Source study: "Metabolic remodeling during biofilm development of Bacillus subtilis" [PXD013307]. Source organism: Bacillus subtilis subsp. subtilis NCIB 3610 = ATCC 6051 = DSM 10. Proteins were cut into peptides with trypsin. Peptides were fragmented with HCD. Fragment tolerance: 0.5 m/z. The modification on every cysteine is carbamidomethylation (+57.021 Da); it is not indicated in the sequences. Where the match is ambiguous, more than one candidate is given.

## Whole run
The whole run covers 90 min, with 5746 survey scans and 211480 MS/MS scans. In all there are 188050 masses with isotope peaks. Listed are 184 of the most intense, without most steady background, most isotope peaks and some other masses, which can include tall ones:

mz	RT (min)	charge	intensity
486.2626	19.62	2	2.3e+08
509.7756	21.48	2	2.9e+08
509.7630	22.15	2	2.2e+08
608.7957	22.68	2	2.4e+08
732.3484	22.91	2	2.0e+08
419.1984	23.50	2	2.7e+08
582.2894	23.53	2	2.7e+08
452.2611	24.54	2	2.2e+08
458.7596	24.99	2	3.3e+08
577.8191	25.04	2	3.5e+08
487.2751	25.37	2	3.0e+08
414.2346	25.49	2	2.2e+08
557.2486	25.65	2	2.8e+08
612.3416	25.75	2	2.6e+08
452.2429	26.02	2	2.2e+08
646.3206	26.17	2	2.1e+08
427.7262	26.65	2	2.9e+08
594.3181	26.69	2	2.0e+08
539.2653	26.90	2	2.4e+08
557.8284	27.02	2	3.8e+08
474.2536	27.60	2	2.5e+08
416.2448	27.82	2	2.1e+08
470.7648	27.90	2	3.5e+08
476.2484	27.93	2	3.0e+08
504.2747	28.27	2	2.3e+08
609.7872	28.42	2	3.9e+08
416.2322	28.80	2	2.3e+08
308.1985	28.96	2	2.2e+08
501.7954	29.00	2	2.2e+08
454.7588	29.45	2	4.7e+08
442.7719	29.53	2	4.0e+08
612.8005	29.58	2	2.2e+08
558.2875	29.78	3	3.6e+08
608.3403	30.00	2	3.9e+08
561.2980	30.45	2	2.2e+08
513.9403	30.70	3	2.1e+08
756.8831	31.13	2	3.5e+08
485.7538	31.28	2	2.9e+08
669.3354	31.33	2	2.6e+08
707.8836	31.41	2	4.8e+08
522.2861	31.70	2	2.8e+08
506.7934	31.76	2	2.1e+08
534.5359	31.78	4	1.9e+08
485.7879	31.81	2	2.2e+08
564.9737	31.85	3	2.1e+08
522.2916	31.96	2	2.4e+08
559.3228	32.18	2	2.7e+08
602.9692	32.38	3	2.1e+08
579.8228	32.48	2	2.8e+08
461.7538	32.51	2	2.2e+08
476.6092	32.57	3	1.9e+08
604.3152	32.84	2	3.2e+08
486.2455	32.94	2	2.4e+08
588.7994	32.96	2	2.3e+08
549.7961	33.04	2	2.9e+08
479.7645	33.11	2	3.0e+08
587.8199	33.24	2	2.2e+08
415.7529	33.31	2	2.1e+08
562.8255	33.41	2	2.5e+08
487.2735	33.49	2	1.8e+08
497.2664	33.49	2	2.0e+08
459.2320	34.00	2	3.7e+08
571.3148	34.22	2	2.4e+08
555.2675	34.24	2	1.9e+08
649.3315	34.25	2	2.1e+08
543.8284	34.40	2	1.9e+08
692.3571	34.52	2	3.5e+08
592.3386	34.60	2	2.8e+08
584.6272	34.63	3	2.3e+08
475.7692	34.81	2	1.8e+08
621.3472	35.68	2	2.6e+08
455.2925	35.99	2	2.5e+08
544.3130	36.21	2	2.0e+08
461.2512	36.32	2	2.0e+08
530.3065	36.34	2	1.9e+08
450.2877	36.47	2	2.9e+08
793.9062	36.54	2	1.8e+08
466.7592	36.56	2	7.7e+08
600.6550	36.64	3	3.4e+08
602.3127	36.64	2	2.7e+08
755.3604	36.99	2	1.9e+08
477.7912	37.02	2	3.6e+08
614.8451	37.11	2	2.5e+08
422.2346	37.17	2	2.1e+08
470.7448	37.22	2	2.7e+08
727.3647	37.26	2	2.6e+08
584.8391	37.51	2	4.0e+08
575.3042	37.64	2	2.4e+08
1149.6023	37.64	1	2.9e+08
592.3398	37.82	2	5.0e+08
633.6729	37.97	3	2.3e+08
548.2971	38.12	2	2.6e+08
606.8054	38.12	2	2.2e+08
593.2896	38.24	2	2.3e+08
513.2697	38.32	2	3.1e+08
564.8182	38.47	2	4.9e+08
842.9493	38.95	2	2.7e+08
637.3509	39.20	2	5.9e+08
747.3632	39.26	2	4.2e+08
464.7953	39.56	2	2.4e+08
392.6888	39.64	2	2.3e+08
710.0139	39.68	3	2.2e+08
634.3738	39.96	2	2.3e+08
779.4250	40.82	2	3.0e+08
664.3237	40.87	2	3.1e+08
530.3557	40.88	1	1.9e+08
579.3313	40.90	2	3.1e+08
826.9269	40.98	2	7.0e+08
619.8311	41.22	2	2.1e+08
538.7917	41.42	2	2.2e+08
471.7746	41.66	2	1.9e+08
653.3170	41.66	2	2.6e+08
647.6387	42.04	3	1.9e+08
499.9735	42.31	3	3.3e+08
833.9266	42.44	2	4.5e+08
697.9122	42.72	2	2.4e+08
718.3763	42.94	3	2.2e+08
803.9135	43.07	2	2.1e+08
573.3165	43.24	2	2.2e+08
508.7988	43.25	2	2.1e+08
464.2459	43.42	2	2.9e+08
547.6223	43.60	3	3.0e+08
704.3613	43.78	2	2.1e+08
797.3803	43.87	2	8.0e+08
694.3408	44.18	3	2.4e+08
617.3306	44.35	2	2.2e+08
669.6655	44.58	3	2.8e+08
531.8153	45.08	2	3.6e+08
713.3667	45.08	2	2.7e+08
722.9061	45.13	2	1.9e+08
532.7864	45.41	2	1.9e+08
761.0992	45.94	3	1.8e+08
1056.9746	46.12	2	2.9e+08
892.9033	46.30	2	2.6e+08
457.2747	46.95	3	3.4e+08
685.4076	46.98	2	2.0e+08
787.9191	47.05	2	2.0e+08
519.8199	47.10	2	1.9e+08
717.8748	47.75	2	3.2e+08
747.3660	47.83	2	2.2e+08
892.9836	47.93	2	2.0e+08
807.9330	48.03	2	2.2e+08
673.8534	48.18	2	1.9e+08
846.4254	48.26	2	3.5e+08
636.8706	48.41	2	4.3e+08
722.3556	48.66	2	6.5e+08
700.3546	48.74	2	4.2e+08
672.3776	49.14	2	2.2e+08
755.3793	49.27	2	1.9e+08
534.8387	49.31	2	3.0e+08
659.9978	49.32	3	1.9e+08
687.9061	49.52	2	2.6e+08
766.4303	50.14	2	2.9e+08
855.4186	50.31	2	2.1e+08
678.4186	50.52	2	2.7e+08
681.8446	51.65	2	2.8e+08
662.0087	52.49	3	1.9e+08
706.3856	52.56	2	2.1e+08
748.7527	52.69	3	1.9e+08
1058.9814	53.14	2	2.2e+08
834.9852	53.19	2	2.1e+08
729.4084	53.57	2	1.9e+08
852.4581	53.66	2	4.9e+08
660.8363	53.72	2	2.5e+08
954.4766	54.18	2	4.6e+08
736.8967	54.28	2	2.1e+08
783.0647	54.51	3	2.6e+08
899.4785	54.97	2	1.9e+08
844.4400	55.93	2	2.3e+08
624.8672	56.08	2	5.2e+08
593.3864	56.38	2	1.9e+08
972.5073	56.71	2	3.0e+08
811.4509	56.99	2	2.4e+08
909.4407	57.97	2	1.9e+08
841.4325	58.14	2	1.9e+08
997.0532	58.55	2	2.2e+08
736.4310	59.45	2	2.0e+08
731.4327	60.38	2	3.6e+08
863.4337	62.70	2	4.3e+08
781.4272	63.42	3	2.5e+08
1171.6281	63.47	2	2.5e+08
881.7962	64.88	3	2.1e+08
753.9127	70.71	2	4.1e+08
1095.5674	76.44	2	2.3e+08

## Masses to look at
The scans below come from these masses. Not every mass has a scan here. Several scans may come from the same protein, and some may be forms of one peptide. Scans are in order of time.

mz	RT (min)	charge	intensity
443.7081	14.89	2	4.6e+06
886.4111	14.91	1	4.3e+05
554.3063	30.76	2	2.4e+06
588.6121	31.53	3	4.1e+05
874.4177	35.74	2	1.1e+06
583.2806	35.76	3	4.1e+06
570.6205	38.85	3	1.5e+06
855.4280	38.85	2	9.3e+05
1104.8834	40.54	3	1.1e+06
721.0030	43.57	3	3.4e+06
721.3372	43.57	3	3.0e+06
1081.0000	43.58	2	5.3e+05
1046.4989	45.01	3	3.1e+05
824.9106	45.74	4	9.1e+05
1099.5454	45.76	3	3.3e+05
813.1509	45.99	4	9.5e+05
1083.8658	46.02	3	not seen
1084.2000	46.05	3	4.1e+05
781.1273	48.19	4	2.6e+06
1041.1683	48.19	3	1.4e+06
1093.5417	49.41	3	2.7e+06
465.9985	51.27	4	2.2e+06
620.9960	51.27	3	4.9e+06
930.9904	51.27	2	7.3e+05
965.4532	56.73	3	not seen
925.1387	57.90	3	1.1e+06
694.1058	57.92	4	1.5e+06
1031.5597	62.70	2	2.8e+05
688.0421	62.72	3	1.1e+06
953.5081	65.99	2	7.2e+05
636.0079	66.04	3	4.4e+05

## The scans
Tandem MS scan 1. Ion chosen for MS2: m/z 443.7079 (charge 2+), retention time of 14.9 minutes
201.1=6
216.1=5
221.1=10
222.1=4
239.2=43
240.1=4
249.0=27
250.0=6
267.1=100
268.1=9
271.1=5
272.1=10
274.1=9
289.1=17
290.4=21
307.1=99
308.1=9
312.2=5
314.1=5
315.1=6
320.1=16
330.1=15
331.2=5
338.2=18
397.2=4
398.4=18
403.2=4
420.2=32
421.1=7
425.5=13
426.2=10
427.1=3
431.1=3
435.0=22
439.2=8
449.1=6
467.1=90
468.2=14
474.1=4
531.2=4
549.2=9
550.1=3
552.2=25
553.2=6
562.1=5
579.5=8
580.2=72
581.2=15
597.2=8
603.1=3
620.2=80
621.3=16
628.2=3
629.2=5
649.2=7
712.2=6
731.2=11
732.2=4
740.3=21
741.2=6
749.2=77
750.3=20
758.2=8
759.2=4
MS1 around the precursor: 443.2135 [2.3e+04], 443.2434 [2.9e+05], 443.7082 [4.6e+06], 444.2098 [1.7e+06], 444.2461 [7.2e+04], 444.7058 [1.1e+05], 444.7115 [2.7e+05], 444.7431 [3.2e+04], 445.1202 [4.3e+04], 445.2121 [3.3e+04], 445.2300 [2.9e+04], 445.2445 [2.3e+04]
Ranking:
1. HEAEICK	99%
Source protein: Uncharacterized protein YqjE (yqjE, P54542)
Explained peaks: a2 at 239.2, b2-H2O at 249.0, b2 at 267.1, y2-H2O at 289.1, y2 at 307.1, b3-H2O at 320.1, b3 at 338.2, y3-NH3 at 403.2, y3 at 420.2, y3 isotope at 421.1, a4 at 439.2, b4-H2O at 449.1, b4 at 467.1, b4 isotope at 468.2, y4-H2O at 531.2, y4 at 549.2, y4 isotope at 550.1, a5 at 552.2, b5-H2O at 562.1, b5 at 580.2, b5 isotope at 581.2, y5 at 620.2, y5 isotope at 621.3, b6 at 740.3, b6 isotope at 741.2, y6 at 749.2, y6 isotope at 750.3

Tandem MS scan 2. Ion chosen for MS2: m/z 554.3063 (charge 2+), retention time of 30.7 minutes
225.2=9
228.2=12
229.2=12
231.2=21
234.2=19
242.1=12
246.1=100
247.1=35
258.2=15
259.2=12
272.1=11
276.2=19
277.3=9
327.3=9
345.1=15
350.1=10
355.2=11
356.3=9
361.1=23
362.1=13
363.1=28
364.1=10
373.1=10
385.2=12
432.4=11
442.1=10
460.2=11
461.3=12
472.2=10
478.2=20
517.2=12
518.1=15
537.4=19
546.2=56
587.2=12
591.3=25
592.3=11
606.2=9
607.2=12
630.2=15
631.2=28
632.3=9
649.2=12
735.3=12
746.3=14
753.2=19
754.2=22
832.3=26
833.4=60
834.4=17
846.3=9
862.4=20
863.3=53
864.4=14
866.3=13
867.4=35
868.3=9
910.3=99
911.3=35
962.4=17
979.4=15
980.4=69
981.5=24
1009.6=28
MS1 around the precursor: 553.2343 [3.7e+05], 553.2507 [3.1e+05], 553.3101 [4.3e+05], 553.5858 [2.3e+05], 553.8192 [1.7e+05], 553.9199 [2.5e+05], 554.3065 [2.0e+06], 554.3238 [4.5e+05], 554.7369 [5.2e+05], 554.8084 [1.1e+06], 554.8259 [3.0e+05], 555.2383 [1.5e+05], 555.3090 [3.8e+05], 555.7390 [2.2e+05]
Ranking:
1. KFSDLGVDVK	99%
Source protein: Uncharacterized protein YqjE (yqjE, P54542)
Explained peaks: y2 at 246.1, b2-H2O at 258.2, b2 at 276.2, b3-H2O at 345.1, y3 at 361.1, b3 at 363.1, y7^2+ at 373.1, y4 at 460.2, b4 at 478.2, y5 at 517.2, parent-NH3^2+ at 546.2, b5 at 591.3, b5 isotope at 592.3, y8 at 832.3, b8 at 862.4, y9-NH3 at 962.4, y9 at 979.4

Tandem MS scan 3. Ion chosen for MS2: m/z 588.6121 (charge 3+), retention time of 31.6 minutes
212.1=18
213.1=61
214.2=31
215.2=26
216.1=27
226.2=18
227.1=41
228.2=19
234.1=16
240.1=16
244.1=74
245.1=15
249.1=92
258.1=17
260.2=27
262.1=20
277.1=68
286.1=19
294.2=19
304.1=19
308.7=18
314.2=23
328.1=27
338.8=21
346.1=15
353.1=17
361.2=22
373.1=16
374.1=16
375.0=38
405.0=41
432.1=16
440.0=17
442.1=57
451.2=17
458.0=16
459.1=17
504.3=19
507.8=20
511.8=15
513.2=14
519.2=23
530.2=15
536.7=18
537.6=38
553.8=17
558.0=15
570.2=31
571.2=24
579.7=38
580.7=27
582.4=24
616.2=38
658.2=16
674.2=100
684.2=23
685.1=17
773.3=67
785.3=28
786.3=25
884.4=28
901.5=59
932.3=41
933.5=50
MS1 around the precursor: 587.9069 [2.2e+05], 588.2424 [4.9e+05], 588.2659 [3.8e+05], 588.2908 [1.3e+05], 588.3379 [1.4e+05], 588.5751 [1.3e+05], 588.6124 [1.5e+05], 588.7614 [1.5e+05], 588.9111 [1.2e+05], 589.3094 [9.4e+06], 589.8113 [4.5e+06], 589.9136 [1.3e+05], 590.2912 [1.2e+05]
Ranking:
1. IAENM[Oxidation]HTFGMPSTVGR	75%
2. IAENMHTFGM[Oxidation]PSTVGR	10%
The peaks do not settle the modification site.
Source protein: HTH-type transcriptional repressor OpcR (opcR, O34709)
Explained peaks for the first candidate: b3 at 314.2, y4 at 432.1, y5 at 519.2, y6 at 616.2

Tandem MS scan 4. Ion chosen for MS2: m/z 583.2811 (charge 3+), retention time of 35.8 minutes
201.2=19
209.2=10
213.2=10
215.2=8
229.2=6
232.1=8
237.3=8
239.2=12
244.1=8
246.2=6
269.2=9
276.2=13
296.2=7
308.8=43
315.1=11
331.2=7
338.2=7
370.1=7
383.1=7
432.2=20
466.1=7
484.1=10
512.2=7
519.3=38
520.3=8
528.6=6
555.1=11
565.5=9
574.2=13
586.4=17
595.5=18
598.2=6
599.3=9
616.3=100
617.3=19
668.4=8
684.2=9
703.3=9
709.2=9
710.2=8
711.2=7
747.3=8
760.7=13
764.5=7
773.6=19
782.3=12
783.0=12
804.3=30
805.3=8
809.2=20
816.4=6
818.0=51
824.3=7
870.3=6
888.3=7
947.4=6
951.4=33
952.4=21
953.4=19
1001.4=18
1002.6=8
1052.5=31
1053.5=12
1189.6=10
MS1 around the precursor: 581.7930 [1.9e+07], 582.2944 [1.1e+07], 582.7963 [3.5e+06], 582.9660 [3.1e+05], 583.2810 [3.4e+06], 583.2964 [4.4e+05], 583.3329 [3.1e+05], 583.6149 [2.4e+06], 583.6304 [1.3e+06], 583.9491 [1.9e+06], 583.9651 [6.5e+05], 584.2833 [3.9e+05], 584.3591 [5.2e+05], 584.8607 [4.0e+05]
Ranking:
1. IAENMHTFGMPSTVGR	99%
Source protein: HTH-type transcriptional repressor OpcR (opcR, O34709)
Explained peaks: y2 at 232.1, b3-H2O at 296.2, y6^2+ at 308.8, y3 at 331.2, y4 at 432.2, y5 at 519.3, y5 isotope at 520.3, y11-H2O^2+ at 586.4, y11^2+ at 595.5, y6-H2O at 598.2, y6-NH3 at 599.3, y6 at 616.3, y6 isotope at 617.3, a6 at 668.4, y7 at 747.3, y14^2+ at 782.3, y8 at 804.3, y8 isotope at 805.3, y15^2+ at 818.0, y9 at 951.4, y9 isotope at 952.4, b9 at 1001.4, b9 isotope at 1002.6, y10 at 1052.5, y10 isotope at 1053.5, y11 at 1189.6

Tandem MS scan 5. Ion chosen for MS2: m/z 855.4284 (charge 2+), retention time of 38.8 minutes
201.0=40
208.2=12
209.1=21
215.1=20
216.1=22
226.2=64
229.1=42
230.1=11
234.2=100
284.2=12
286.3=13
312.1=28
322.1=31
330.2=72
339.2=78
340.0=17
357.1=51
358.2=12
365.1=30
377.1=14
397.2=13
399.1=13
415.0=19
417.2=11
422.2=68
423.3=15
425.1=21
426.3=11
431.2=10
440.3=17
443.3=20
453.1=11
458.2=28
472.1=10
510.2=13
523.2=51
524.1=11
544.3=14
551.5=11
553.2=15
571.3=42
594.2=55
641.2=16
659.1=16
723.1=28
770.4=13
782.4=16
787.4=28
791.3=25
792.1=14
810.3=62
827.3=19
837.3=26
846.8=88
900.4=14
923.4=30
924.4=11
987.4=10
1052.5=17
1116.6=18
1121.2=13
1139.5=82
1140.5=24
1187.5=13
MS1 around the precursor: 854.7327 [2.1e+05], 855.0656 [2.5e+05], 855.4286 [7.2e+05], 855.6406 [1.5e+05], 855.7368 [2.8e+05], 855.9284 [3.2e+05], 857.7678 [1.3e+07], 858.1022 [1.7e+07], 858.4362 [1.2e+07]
Ranking:
1. KPMTLSELSEATGMSK	99%
Source protein: HTH-type transcriptional repressor OpcR (opcR, O34709)
Explained peaks: b2-NH3 at 209.1, b2 at 226.2, y2 at 234.2, b3-H2O at 339.2, b3 at 357.1, b3 isotope at 358.2, y3 at 365.1, y4 at 422.2, y4 isotope at 423.3, b4 at 458.2, y5 at 523.2, y5 isotope at 524.1, b5-H2O at 553.2, b5 at 571.3, y6 at 594.2, b6-NH3 at 641.2, b15^2+ or y15-H2O^2+ at 782.4, b7 at 787.4, y15^2+ at 791.3, y8 at 810.3, parent-H2O^2+ at 846.8, b8 at 900.4, y9 at 923.4, y9 isotope at 924.4, b9 at 987.4, y10 at 1052.5, b10 at 1116.6, y11 at 1139.5, y11 isotope at 1140.5, b11 at 1187.5

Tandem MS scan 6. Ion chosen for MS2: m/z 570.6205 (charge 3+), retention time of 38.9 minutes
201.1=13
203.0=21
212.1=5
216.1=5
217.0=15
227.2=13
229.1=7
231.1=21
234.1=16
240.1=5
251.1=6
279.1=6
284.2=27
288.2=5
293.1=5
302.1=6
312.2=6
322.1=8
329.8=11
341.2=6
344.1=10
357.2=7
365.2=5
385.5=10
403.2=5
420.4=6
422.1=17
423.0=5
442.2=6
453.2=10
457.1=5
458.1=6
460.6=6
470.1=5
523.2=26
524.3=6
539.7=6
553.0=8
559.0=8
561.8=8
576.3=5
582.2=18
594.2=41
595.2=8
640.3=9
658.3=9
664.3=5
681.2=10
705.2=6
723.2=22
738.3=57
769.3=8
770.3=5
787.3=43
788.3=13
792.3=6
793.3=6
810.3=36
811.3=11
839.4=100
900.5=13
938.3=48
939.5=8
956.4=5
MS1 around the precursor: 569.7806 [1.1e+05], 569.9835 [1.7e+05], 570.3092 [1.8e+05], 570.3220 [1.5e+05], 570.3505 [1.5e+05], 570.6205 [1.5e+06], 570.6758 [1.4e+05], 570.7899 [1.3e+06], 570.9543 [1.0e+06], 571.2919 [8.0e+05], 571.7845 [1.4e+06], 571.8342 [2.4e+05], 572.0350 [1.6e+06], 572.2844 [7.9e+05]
Same neutral mass as scan 5, in a different charge state and at about the same time. Recurring here: that scan's b7, b8, y2, y3, y4, y5, y6 and y8.
Ranking:
1. KPMTLSELSEATGMSK	99%
Source protein: HTH-type transcriptional repressor OpcR (opcR, O34709)
Explained peaks: y2-H2O at 216.1, y2-NH3 at 217.0, y2 at 234.1, b6^2+ at 329.8, b3 at 357.2, y3 at 365.2, y4 at 422.1, y4 isotope at 423.0, y9-H2O^2+ at 453.2, b4 at 458.1, y5 at 523.2, y5 isotope at 524.3, y6-H2O at 576.3, y6 at 594.2, y6 isotope at 595.2, b6-H2O at 640.3, b6 at 658.3, y7 at 723.2, b7-H2O at 769.3, b7 at 787.3, b7 isotope at 788.3, y8-H2O at 792.3, y8 at 810.3, y8 isotope at 811.3, b8 at 900.5

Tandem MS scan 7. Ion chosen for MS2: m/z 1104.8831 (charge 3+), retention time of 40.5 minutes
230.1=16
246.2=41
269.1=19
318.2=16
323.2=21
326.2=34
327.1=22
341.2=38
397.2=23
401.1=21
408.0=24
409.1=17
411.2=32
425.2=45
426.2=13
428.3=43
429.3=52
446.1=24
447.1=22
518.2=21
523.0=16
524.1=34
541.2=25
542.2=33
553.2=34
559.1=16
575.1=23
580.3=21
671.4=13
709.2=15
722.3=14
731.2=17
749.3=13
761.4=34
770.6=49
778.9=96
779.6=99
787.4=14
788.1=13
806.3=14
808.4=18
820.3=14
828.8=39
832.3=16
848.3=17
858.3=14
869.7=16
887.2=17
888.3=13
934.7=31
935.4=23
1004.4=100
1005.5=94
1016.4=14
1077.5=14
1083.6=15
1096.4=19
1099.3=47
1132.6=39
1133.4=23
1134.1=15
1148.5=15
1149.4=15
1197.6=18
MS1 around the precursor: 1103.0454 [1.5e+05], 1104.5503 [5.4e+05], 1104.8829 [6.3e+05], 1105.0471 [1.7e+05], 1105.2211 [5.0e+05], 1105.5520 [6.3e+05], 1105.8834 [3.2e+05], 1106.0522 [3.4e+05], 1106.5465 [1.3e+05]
Ranking:
1. QTDTIYFTSHM[Oxidation]DTVVPGNGVKPVVENGYVK via the M+1 peak	95%
Source protein: Uncharacterized protein YqjE (yqjE, P54542)
Explained peaks: b2 at 230.1, y2 at 246.2, b4 at 446.1, b5-H2O at 541.2, b5-NH3 at 542.2, b5 at 559.1, y5 at 580.3, b11^2+ at 671.4, y6 at 709.2, b6 at 722.3, y15^2+ at 778.9, y7 at 808.4, y16^2+ or b14^2+ at 828.8, y9 at 1004.4, y10 at 1132.6, y10 isotope at 1133.4

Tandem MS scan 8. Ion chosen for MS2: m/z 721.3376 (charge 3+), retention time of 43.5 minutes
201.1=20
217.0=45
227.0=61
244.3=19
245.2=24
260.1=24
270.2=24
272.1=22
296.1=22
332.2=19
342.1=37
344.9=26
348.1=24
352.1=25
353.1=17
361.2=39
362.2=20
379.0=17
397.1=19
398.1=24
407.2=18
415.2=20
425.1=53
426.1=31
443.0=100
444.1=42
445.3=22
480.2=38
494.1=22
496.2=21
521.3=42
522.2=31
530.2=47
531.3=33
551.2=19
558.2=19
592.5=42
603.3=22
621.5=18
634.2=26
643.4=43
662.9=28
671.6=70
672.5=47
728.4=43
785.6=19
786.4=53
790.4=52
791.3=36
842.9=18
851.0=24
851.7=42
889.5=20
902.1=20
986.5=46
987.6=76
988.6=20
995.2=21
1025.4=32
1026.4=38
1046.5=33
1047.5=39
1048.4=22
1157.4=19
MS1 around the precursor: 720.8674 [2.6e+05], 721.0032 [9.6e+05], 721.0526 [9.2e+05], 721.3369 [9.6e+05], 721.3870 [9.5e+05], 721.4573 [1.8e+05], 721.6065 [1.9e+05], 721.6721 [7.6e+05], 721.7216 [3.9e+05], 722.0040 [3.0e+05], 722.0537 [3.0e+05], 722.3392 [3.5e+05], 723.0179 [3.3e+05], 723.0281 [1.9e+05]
Ranking:
1. EDDTMDITGHGAGNLICTLK via the M+1 peak	65%
2. EDDTMDITGHGAGN[Deamidated]LICTLK	35%
The 1 Da shift has two readings: isotope or deamidation.
Source protein: Uncharacterized protein YqjE (yqjE, P54542)
Explained peaks for the first candidate: a2 at 217.0, b2-H2O at 227.0, b2 at 245.2, y2 at 260.1, y3 at 361.2, y4 at 521.3, b10^2+ at 558.2, y11^2+ at 592.5, y5 at 634.2, y13^2+ at 671.6, y14^2+ at 728.4, y15^2+ at 785.6, y16^2+ at 851.0, y10 at 1046.5

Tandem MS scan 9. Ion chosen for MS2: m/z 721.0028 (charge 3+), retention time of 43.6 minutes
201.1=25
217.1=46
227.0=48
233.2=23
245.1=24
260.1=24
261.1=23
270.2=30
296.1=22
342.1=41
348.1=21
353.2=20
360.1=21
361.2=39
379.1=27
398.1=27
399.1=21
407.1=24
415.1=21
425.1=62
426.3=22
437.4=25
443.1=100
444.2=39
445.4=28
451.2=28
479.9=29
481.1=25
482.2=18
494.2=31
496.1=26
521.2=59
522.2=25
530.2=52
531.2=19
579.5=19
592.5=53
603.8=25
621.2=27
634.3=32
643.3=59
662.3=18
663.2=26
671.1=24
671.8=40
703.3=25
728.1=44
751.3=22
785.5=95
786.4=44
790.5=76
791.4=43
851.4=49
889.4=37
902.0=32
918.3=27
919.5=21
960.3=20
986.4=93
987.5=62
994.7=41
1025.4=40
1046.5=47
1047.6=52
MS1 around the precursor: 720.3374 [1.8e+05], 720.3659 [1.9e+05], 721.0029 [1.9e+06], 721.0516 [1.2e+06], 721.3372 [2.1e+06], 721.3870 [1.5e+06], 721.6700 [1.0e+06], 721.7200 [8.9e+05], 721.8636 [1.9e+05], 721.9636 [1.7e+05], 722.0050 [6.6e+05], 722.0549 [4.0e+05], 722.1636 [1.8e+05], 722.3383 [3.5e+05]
Ranking:
1. EDDTMDITGHGAGNLICTLK	99%
Source protein: Uncharacterized protein YqjE (yqjE, P54542)
Explained peaks: a2 at 217.1, b2-H2O at 227.0, b2 at 245.1, y2 at 260.1, b3 at 360.1, y3 at 361.2, y4 at 521.2, y4 isotope at 522.2, y11^2+ at 592.5, y12^2+ at 621.2, y5 at 634.3, y13^2+ at 671.8, y14^2+ at 728.1, y15^2+ at 785.5, y16^2+ at 851.4, y8 at 918.3, b9-H2O at 960.3, y10 at 1046.5

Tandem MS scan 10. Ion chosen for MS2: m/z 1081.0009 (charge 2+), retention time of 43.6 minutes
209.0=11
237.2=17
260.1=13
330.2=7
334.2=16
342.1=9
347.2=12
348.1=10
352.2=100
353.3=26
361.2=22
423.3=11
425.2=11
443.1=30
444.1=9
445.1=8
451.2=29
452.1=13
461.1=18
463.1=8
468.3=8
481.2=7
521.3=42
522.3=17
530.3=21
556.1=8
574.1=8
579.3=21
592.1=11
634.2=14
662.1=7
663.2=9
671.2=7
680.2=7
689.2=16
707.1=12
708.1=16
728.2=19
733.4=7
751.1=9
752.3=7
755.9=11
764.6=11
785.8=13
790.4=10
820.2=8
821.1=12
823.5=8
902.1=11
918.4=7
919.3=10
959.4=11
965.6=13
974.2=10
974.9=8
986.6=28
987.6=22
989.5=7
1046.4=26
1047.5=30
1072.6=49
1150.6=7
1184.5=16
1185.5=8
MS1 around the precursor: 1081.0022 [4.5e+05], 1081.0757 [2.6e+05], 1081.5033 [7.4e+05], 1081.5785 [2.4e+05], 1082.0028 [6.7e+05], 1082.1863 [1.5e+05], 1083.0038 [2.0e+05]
The same neutral mass as scan 9, at another charge and at about the same time. The peaks in common include that scan's y2, y3, y4, y5, y8 and y10.
Ranking:
1. EDDTMDITGHGAGNLICTLK	99%
Source protein: Uncharacterized protein YqjE (yqjE, P54542)
Explained peaks: y2 at 260.1, b3-H2O at 342.1, y3 at 361.2, b4-H2O at 443.1, b4-H2O isotope at 444.1, b4 at 461.1, y4 at 521.3, y4 isotope at 522.3, b5-H2O at 574.1, b5 at 592.1, y5 at 634.2, y13^2+ at 671.2, b6-H2O at 689.2, b6 at 707.1, b7 at 820.2, y8 at 918.4, y9 at 989.5, y10 at 1046.4

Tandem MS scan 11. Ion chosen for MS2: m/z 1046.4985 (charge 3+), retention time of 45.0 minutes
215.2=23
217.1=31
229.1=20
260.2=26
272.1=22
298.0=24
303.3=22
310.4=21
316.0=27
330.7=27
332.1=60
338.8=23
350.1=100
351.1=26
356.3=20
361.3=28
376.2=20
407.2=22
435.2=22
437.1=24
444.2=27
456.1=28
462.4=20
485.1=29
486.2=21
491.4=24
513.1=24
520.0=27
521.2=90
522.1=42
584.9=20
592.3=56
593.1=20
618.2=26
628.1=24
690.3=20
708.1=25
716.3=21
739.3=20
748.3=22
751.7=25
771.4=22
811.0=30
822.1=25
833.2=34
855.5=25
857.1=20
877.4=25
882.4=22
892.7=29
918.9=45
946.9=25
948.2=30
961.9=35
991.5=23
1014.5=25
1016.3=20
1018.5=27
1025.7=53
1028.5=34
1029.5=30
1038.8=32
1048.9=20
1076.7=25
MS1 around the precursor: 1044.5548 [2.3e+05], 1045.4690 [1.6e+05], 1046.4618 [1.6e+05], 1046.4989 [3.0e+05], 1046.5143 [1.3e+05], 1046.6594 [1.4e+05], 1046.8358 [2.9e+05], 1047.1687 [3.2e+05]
Compared with scan 10, this peptide measures about 976.49 Da heavier. Shared peaks include that scan's y2, y3 and y4.
Ranking:
1. FSDLGVDVKEDDTM[Oxidation]DITGHGAGNLICTLK	90%
Source protein: Uncharacterized protein YqjE (yqjE, P54542)
Explained peaks: b2-H2O at 217.1, y2 at 260.2, b3-H2O at 332.1, b3 at 350.1, b3 isotope at 351.1, y3 at 361.3, y4 at 521.2, y4 isotope at 522.1, y11^2+ at 592.3, b7-H2O at 716.3, b8 or b15-H2O^2+ at 833.2, y25^3+ at 892.7

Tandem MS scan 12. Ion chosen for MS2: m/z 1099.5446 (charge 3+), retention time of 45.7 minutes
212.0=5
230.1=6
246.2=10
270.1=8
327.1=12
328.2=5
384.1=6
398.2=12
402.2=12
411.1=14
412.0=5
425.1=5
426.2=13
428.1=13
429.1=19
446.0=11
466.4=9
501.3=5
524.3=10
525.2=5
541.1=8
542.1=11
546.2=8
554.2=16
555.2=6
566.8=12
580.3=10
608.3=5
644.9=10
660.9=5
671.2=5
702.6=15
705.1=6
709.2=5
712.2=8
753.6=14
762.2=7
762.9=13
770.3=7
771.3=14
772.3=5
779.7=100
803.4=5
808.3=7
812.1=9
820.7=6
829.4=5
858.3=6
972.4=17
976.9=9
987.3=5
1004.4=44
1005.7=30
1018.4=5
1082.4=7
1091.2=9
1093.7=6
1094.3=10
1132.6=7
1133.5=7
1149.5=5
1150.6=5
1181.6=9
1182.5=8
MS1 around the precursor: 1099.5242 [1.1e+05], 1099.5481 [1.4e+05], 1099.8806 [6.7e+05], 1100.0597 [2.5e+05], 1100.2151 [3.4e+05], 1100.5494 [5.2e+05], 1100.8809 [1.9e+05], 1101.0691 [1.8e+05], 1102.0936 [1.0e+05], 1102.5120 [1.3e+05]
Ranking:
1. QTDTIYFTSHMDTVVPGN[Deamidated]GVKPVVENGYVK	85%
Source protein: Uncharacterized protein YqjE (yqjE, P54542)
Explained peaks: b2-H2O at 212.0, b2 at 230.1, y2 at 246.2, b3-H2O at 327.1, b4-H2O at 428.1, b4-NH3 at 429.1, b4 at 446.0, y4 at 466.4, b5-H2O at 541.1, b5-NH3 at 542.1, y10^2+ at 566.8, y5 at 580.3, y12^2+ at 644.9, y13^2+ at 702.6, y6 at 709.2, b13^2+ at 771.3, y15^2+ at 779.7, y7 at 808.3, y9 at 1004.4, parent-H2O^3+ at 1093.7, y10 at 1132.6

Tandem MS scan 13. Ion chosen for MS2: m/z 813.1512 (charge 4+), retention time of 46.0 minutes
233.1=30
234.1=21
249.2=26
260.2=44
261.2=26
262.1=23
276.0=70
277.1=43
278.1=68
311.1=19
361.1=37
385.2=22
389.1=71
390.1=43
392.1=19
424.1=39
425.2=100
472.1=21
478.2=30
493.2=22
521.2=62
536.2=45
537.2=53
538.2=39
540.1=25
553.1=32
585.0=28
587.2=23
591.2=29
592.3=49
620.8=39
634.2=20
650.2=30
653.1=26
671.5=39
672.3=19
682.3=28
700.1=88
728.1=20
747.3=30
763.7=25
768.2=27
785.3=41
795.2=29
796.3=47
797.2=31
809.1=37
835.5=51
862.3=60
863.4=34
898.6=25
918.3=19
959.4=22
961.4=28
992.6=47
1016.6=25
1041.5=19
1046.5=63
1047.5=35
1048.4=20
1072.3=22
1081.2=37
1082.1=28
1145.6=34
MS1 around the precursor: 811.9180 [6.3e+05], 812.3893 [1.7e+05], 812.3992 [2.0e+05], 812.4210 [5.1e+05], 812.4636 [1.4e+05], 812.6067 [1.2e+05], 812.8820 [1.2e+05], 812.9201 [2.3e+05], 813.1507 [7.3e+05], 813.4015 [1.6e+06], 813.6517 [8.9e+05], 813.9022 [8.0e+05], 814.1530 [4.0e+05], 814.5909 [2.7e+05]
Relative to scan 10, the neutral mass is about 1088.59 Da heavier. Recurring here: scan 10's y2, y3, y4, y5 and y10.
Ranking:
1. KFSDLGVDVKEDDTMDITGHGAGNLICTLK	99%
Source protein: Uncharacterized protein YqjE (yqjE, P54542)
Explained peaks: y2 at 260.2, b2 at 276.0, y3 at 361.1, b4 at 478.2, y4 at 521.2, b5 at 591.2, y11^2+ at 592.3, y12^2+ at 620.8, y5 at 634.2, b7 or y6 at 747.3, y21^3+ at 763.7, y15^2+ at 785.3, b8 at 862.3, b8 isotope at 863.4, b16^2+ at 898.6, y18^2+ at 959.4, b9 at 961.4, y19^2+ at 1016.6, y10 at 1046.5, y10 isotope at 1047.5, y20^2+ at 1081.2

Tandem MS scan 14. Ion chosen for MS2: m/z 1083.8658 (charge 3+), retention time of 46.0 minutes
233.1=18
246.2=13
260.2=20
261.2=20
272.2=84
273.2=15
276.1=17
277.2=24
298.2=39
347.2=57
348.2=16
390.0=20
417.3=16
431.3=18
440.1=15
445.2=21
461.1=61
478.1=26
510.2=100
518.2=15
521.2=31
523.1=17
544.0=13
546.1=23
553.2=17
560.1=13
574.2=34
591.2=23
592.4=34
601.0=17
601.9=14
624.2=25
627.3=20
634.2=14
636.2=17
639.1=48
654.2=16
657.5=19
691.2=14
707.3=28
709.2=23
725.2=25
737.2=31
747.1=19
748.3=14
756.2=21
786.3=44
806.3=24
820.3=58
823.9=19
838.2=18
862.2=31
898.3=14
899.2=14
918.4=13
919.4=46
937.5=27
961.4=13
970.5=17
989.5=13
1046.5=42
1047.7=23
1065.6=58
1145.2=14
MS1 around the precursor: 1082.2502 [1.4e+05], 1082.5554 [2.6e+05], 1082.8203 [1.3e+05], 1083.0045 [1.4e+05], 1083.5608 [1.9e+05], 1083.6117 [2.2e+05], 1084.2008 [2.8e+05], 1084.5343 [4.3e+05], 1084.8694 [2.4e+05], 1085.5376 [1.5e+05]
Same neutral mass as scan 13, in a different charge state and at about the same time. Recurring here: that scan's b8, b9, b16^2+, y2, y4, y5, y10 and y11^2+.
Ranking:
1. KFSDLGVDVKEDDTMDITGHGAGNLICTLK	99%
Source protein: Uncharacterized protein YqjE (yqjE, P54542)
Explained peaks: y2 at 260.2, y4^2+ at 261.2, b2 at 276.1, b4-NH3 at 461.1, b4 at 478.1, y4 at 521.2, b5-NH3 at 574.2, b5 at 591.2, y11^2+ at 592.4, y5 at 634.2, b7 or y6 at 747.1, b8 at 862.2, b16^2+ at 898.3, y8 at 918.4, b9 at 961.4, y9 at 989.5, y10 at 1046.5, y10 isotope at 1047.7, y21^2+ at 1145.2

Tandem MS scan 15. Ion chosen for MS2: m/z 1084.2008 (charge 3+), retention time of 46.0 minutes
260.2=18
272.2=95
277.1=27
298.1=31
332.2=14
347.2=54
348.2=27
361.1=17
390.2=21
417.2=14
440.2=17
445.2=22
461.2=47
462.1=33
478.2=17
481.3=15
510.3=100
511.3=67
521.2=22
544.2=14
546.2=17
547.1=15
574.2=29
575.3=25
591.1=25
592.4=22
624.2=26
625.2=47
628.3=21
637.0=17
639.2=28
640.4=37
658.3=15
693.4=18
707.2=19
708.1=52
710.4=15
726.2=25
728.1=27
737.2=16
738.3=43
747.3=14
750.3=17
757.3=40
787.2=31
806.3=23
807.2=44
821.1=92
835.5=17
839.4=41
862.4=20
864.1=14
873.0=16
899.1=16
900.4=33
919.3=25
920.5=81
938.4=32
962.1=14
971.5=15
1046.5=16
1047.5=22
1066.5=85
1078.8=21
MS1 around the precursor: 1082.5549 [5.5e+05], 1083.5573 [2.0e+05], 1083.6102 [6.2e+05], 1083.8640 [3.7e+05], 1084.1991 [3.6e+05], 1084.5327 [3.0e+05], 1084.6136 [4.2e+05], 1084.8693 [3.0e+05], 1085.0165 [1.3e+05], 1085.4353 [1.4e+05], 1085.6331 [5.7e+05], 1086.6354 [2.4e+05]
Ranking:
1. KFSDLGVDVKEDDTMDITGHGAGNLICTLK via the M+1 peak	85%
Source protein: Uncharacterized protein YqjE (yqjE, P54542)
Explained peaks: y2 at 260.2, y3 at 361.1, b4 at 478.2, b9^2+ at 481.3, y4 at 521.2, b5-NH3 at 574.2, b5 at 591.1, y11^2+ at 592.4, y14^2+ at 728.1, b7 or y6 at 747.3, b8 at 862.4, b25^3+ at 873.0, y9-H2O at 971.5, y10 at 1046.5

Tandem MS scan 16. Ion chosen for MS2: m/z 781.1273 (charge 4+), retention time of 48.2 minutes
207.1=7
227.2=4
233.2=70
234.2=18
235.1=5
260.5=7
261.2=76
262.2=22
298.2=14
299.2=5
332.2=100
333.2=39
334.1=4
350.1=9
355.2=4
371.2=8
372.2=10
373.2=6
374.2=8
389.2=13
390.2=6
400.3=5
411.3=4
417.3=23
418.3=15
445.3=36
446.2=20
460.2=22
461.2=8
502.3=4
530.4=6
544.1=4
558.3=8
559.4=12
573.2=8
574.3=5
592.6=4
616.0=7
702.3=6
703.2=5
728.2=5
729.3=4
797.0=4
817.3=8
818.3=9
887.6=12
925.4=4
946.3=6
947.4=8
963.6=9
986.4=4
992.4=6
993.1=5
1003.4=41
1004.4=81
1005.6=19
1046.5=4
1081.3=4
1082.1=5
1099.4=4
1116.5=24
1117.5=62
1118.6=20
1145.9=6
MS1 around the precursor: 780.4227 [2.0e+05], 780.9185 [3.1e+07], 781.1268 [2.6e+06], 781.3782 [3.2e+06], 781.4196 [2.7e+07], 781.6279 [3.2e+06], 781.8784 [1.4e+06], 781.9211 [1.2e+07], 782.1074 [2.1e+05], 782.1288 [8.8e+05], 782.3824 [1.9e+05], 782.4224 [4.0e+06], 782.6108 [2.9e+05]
Compared with scan 14, the neutral mass is about 128.10 Da lighter. Recurring here: scan 14's y4^2+ and y10. Shifted by that mass: that scan's b4 to 350.1 (b3 here).
Ranking:
1. FSDLGVDVKEDDTMDITGHGAGNLICTLK	90%
Source protein: Uncharacterized protein YqjE (yqjE, P54542)
Explained peaks: a2 at 207.1, y4^2+ at 261.2, b3-H2O at 332.2, b3 at 350.1, y6^2+ at 374.2, b8^2+ at 417.3, b4-H2O at 445.3, y8^2+ at 460.2, b5-H2O at 502.3, y27^3+ at 963.6, y10 at 1046.5

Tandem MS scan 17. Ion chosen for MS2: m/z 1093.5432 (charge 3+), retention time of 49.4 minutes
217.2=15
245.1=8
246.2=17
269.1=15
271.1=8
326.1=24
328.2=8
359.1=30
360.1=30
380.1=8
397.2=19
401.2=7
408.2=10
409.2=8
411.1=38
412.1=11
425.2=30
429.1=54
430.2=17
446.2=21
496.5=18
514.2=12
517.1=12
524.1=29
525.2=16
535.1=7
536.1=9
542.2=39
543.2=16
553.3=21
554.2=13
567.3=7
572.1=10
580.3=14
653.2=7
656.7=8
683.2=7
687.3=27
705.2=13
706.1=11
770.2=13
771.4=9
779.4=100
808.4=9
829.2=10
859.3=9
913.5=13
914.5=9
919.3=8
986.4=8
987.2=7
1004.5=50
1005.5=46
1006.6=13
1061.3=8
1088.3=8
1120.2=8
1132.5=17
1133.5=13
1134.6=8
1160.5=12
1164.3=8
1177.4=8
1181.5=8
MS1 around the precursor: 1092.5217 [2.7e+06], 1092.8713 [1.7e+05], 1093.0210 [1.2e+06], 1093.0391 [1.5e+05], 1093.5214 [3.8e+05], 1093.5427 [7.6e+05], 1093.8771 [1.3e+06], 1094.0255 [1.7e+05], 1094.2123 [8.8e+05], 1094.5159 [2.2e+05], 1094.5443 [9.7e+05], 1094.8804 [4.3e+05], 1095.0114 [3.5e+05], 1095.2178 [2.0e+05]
Relative to scan 12, the neutral mass is about 18.00 Da lighter. The peaks in common include that scan's y2, y5, y7, y9, y10 and y15^2+.
Ranking:
1. [Gln->pyro-Glu]-QTDTIYFTSHMDTVVPGNGVKPVVENGYVK	90%
Source protein: Uncharacterized protein YqjE (yqjE, P54542)
Explained peaks: y2 at 246.2, b3 at 328.2, a4 at 401.2, b4-H2O at 411.1, b4 at 429.1, b4 isotope at 430.2, b5-H2O at 524.1, b5 at 542.2, b5 isotope at 543.2, y5 at 580.3, b6-H2O at 687.3, b6 at 705.2, y15^2+ at 779.4, y7 at 808.4, y9 at 1004.5, y21^2+ at 1120.2, y10 at 1132.5, y10 isotope at 1133.5, b10-NH3 at 1160.5, b10 at 1177.4

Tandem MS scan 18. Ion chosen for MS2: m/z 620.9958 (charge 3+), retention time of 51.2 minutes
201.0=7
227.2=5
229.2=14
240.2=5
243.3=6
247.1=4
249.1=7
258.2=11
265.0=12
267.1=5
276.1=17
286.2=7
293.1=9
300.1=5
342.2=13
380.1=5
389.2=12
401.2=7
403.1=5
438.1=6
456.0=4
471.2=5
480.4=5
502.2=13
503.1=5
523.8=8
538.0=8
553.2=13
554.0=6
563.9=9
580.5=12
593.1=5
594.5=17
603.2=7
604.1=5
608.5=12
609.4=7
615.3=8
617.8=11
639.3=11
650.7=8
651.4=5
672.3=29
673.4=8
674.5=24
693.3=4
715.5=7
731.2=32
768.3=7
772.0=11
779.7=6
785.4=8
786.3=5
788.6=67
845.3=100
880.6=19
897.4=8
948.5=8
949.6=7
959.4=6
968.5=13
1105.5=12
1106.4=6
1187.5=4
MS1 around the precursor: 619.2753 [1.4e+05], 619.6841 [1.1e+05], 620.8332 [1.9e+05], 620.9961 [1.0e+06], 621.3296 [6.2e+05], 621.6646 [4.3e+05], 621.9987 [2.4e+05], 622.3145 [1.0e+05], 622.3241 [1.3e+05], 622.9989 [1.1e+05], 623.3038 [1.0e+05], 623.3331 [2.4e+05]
Ranking:
1. TALDIIEHAEEHLIEK	99%
Source protein: HTH-type transcriptional repressor OpcR (opcR, O34709)
Explained peaks: a3 or y2-H2O at 258.2, y2 at 276.1, b3 at 286.2, y3 at 389.2, b4 at 401.2, y4 at 502.2, y4 isotope at 503.1, y9^2+ at 553.2, y14^3+ at 563.9, parent-H2O^3+ at 615.3, y10^2+ at 617.8, y5 at 639.3, y11^2+ at 674.5, y12^2+ at 731.2, y6 at 768.3, y13^2+ at 788.6, y14^2+ at 845.3, y15^2+ at 880.6, y7 at 897.4, y8 at 968.5, y9 at 1105.5, y9 isotope at 1106.4

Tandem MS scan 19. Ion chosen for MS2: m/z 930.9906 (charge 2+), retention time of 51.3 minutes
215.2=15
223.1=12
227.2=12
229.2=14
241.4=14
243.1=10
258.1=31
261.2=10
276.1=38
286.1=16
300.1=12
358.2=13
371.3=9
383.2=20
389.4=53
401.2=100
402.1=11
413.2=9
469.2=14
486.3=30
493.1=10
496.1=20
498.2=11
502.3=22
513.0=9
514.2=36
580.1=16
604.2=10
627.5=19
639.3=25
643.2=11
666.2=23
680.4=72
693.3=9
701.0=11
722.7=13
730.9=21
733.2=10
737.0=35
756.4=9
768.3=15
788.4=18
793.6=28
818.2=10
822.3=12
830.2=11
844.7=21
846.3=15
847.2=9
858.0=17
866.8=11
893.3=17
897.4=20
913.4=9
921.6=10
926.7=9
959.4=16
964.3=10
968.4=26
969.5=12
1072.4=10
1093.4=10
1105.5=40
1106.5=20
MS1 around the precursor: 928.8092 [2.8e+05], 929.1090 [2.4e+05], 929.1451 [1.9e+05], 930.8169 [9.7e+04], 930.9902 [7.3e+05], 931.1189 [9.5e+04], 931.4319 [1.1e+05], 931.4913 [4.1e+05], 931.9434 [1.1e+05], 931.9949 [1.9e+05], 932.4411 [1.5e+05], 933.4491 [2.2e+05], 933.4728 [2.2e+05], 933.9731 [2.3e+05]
The same neutral mass as scan 18, in a different charge state and at about the same time. Shared peaks include scan 18's y4, y5, y6, y7, y8, y9, y12^2+ and y13^2+.
Ranking:
1. TALDIIEHAEEHLIEK	99%
Source protein: HTH-type transcriptional repressor OpcR (opcR, O34709)
Explained peaks: a3 at 258.1, y2 at 276.1, b3 at 286.1, b4-H2O at 383.2, y3 at 389.4, b4 at 401.2, b4 isotope at 402.1, a5 at 486.3, y4 at 502.3, b5 at 514.2, b6 at 627.5, y5 at 639.3, b12^2+ at 680.4, y12^2+ at 730.9, b13^2+ at 737.0, b7 at 756.4, y6 at 768.3, y13^2+ at 788.4, b8 at 893.3, y7 at 897.4, y8 at 968.4, y8 isotope at 969.5, b10 at 1093.4, y9 at 1105.5, y9 isotope at 1106.5

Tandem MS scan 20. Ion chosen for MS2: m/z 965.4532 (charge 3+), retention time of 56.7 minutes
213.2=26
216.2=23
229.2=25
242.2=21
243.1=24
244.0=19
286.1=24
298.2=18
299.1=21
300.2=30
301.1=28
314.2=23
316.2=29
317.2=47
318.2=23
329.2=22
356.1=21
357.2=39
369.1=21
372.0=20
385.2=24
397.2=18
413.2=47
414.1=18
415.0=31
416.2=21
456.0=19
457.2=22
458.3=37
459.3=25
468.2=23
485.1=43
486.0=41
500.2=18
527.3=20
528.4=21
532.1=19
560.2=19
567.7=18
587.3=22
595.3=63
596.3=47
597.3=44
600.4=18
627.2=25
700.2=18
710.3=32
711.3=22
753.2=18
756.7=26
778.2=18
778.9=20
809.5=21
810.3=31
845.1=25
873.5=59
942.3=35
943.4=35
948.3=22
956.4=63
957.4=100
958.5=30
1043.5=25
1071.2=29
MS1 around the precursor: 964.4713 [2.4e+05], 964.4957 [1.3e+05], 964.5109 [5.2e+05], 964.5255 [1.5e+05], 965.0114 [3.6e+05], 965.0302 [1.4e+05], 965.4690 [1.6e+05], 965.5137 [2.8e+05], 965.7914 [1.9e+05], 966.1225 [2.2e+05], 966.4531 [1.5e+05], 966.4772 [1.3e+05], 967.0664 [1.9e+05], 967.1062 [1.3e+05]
Ranking: no reliable match

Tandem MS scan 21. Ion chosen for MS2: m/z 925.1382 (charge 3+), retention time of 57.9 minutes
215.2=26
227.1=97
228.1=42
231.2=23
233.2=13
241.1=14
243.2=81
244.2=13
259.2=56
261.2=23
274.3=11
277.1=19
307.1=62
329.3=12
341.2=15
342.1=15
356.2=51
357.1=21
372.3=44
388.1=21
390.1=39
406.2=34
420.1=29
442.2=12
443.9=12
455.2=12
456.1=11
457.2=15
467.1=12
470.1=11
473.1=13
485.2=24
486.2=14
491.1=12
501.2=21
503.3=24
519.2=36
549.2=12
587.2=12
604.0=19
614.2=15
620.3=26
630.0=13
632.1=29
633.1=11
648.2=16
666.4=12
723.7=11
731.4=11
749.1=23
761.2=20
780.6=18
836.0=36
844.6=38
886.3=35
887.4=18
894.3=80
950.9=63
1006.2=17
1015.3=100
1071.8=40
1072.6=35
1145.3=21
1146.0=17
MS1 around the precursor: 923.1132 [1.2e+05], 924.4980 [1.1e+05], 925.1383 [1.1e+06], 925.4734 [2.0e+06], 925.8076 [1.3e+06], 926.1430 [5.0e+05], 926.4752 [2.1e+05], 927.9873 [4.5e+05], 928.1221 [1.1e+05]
Relative to scan 1, the neutral mass is about 1886.99 Da heavier. Shared peaks include scan 1's y2, y3, y4, y5 and y6.
Ranking:
1. LLEEFLELVQIDSETKHEAEICK	99%
Source protein: Uncharacterized protein YqjE (yqjE, P54542)
Explained peaks: b2 at 227.1, y2 at 307.1, b3 at 356.2, y3 at 420.1, a4 at 457.2, b4 at 485.2, y4 at 549.2, b5-H2O at 614.2, y5 at 620.3, b5 at 632.1, b5 isotope at 633.1, y11^2+ at 666.4, y12^2+ at 723.7, y6 at 749.1, y13^2+ at 780.6, y14^2+ at 844.6, y7 at 886.3, y7 isotope at 887.4, y15^2+ at 894.3, y16^2+ at 950.9, y17^2+ at 1015.3, y18^2+ at 1071.8, y19^2+ at 1145.3

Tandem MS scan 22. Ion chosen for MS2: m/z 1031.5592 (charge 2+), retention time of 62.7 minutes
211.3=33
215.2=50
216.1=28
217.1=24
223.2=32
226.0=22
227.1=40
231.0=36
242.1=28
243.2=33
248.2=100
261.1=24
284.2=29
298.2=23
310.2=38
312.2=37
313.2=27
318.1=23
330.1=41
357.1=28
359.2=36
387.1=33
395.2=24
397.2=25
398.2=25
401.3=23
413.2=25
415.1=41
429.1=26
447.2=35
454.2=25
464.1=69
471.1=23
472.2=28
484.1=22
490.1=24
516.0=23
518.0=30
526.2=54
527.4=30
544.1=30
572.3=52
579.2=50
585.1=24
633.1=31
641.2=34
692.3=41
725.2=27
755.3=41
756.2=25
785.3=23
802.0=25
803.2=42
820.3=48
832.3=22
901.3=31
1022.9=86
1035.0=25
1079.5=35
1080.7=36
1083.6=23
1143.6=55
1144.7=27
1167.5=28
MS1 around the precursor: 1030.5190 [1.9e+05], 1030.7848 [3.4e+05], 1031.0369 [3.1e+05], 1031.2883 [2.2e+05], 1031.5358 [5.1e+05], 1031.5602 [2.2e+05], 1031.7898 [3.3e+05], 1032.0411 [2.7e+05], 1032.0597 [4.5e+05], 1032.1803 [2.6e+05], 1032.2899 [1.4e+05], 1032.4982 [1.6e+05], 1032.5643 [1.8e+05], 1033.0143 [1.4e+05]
Ranking:
1. RLLEEFLELVQIDSETK	99%
Source protein: Uncharacterized protein YqjE (yqjE, P54542)
Explained peaks: a2 at 242.1, y2 at 248.2, y4 at 464.1, y5 at 579.2, b5 at 641.2, y6 at 692.3, y7 at 820.3, b9 at 1143.6, b9 isotope at 1144.7

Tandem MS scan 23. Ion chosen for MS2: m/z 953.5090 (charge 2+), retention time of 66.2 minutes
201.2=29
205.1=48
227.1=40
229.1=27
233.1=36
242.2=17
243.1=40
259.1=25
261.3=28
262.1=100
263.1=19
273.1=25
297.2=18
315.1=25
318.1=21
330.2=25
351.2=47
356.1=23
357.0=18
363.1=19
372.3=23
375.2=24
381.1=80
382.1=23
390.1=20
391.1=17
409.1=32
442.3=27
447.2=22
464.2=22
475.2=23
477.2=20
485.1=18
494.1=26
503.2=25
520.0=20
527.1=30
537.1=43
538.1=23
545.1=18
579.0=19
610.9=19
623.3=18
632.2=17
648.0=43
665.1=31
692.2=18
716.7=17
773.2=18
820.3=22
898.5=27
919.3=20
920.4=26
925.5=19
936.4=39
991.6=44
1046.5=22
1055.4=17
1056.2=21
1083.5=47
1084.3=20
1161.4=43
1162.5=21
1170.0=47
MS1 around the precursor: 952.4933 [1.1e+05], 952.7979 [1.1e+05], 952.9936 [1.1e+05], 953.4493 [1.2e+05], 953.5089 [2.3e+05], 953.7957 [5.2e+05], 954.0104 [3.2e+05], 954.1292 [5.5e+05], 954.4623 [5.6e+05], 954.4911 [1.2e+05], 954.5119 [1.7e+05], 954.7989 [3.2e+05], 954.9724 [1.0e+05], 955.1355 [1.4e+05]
Against scan 22, this peptide measures about 156.10 Da lighter. Shared peaks include scan 22's y4, y6 and y7. Shifted by that mass: that scan's b5 to 485.1 (b4 here).
Ranking:
1. LLEEFLELVQIDSETK	90%
Source protein: Uncharacterized protein YqjE (yqjE, P54542)
Explained peaks: b2 at 227.1, b3 at 356.1, y4-NH3 at 447.2, y4 at 464.2, b4 at 485.1, b5 at 632.2, y6 at 692.2, y7 at 820.3, y8 at 919.3, y10 at 1161.4, y10 isotope at 1162.5

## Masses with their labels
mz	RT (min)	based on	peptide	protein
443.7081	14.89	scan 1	HEAEICK	yqjE
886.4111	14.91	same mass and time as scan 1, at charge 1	HEAEICK	yqjE
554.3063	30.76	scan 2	KFSDLGVDVK	yqjE
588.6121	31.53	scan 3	IAENM[Oxidation]HTFGMPSTVGR (site uncertain)	opcR
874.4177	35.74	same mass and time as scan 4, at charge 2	IAENMHTFGMPSTVGR	opcR
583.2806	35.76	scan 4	IAENMHTFGMPSTVGR	opcR
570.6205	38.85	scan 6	KPMTLSELSEATGMSK	opcR
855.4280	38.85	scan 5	KPMTLSELSEATGMSK	opcR
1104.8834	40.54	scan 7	QTDTIYFTSHM[Oxidation]DTVVPGNGVKPVVENGYVK via the M+1 peak	yqjE
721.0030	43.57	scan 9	EDDTMDITGHGAGNLICTLK	yqjE
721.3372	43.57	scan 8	EDDTMDITGHGAGNLICTLK via the M+1 peak (uncertain)	yqjE
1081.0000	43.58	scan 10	EDDTMDITGHGAGNLICTLK	yqjE
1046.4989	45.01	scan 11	FSDLGVDVKEDDTM[Oxidation]DITGHGAGNLICTLK	yqjE
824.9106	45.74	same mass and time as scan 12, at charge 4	QTDTIYFTSHMDTVVPGN[Deamidated]GVKPVVENGYVK	yqjE
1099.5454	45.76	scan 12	QTDTIYFTSHMDTVVPGN[Deamidated]GVKPVVENGYVK	yqjE
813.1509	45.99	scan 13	KFSDLGVDVKEDDTMDITGHGAGNLICTLK	yqjE
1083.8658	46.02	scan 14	KFSDLGVDVKEDDTMDITGHGAGNLICTLK	yqjE
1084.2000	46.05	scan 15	KFSDLGVDVKEDDTMDITGHGAGNLICTLK via the M+1 peak	yqjE
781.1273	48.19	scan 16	FSDLGVDVKEDDTMDITGHGAGNLICTLK	yqjE
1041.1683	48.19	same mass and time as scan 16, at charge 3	FSDLGVDVKEDDTMDITGHGAGNLICTLK	yqjE
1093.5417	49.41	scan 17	[Gln->pyro-Glu]-QTDTIYFTSHMDTVVPGNGVKPVVENGYVK	yqjE
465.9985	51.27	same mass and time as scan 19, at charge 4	TALDIIEHAEEHLIEK	opcR
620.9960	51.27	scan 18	TALDIIEHAEEHLIEK	opcR
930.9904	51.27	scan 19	TALDIIEHAEEHLIEK	opcR
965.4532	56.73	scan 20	unknown	-
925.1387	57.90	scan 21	LLEEFLELVQIDSETKHEAEICK	yqjE
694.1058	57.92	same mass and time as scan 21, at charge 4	LLEEFLELVQIDSETKHEAEICK	yqjE
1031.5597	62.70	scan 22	RLLEEFLELVQIDSETK	yqjE
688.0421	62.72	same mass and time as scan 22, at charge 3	RLLEEFLELVQIDSETK	yqjE
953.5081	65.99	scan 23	LLEEFLELVQIDSETK	yqjE
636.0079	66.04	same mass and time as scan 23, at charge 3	LLEEFLELVQIDSETK	yqjE

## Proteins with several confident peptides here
- Scans 1, 2, 7, 8, 9, 10, 11, 12, 13, 14, 15, 16, 17, 21, 22 and 23: 9 peptides of Uncharacterized protein YqjE (yqjE, P54542). These scans cover residues 6-29, 34-63 and 67-96 of its 371 residues.
- Scans 3, 4, 5, 6, 18 and 19: 3 peptides of HTH-type transcriptional repressor OpcR (opcR, O34709). These scans cover residues 4-35 and 45-60 of its 185 residues.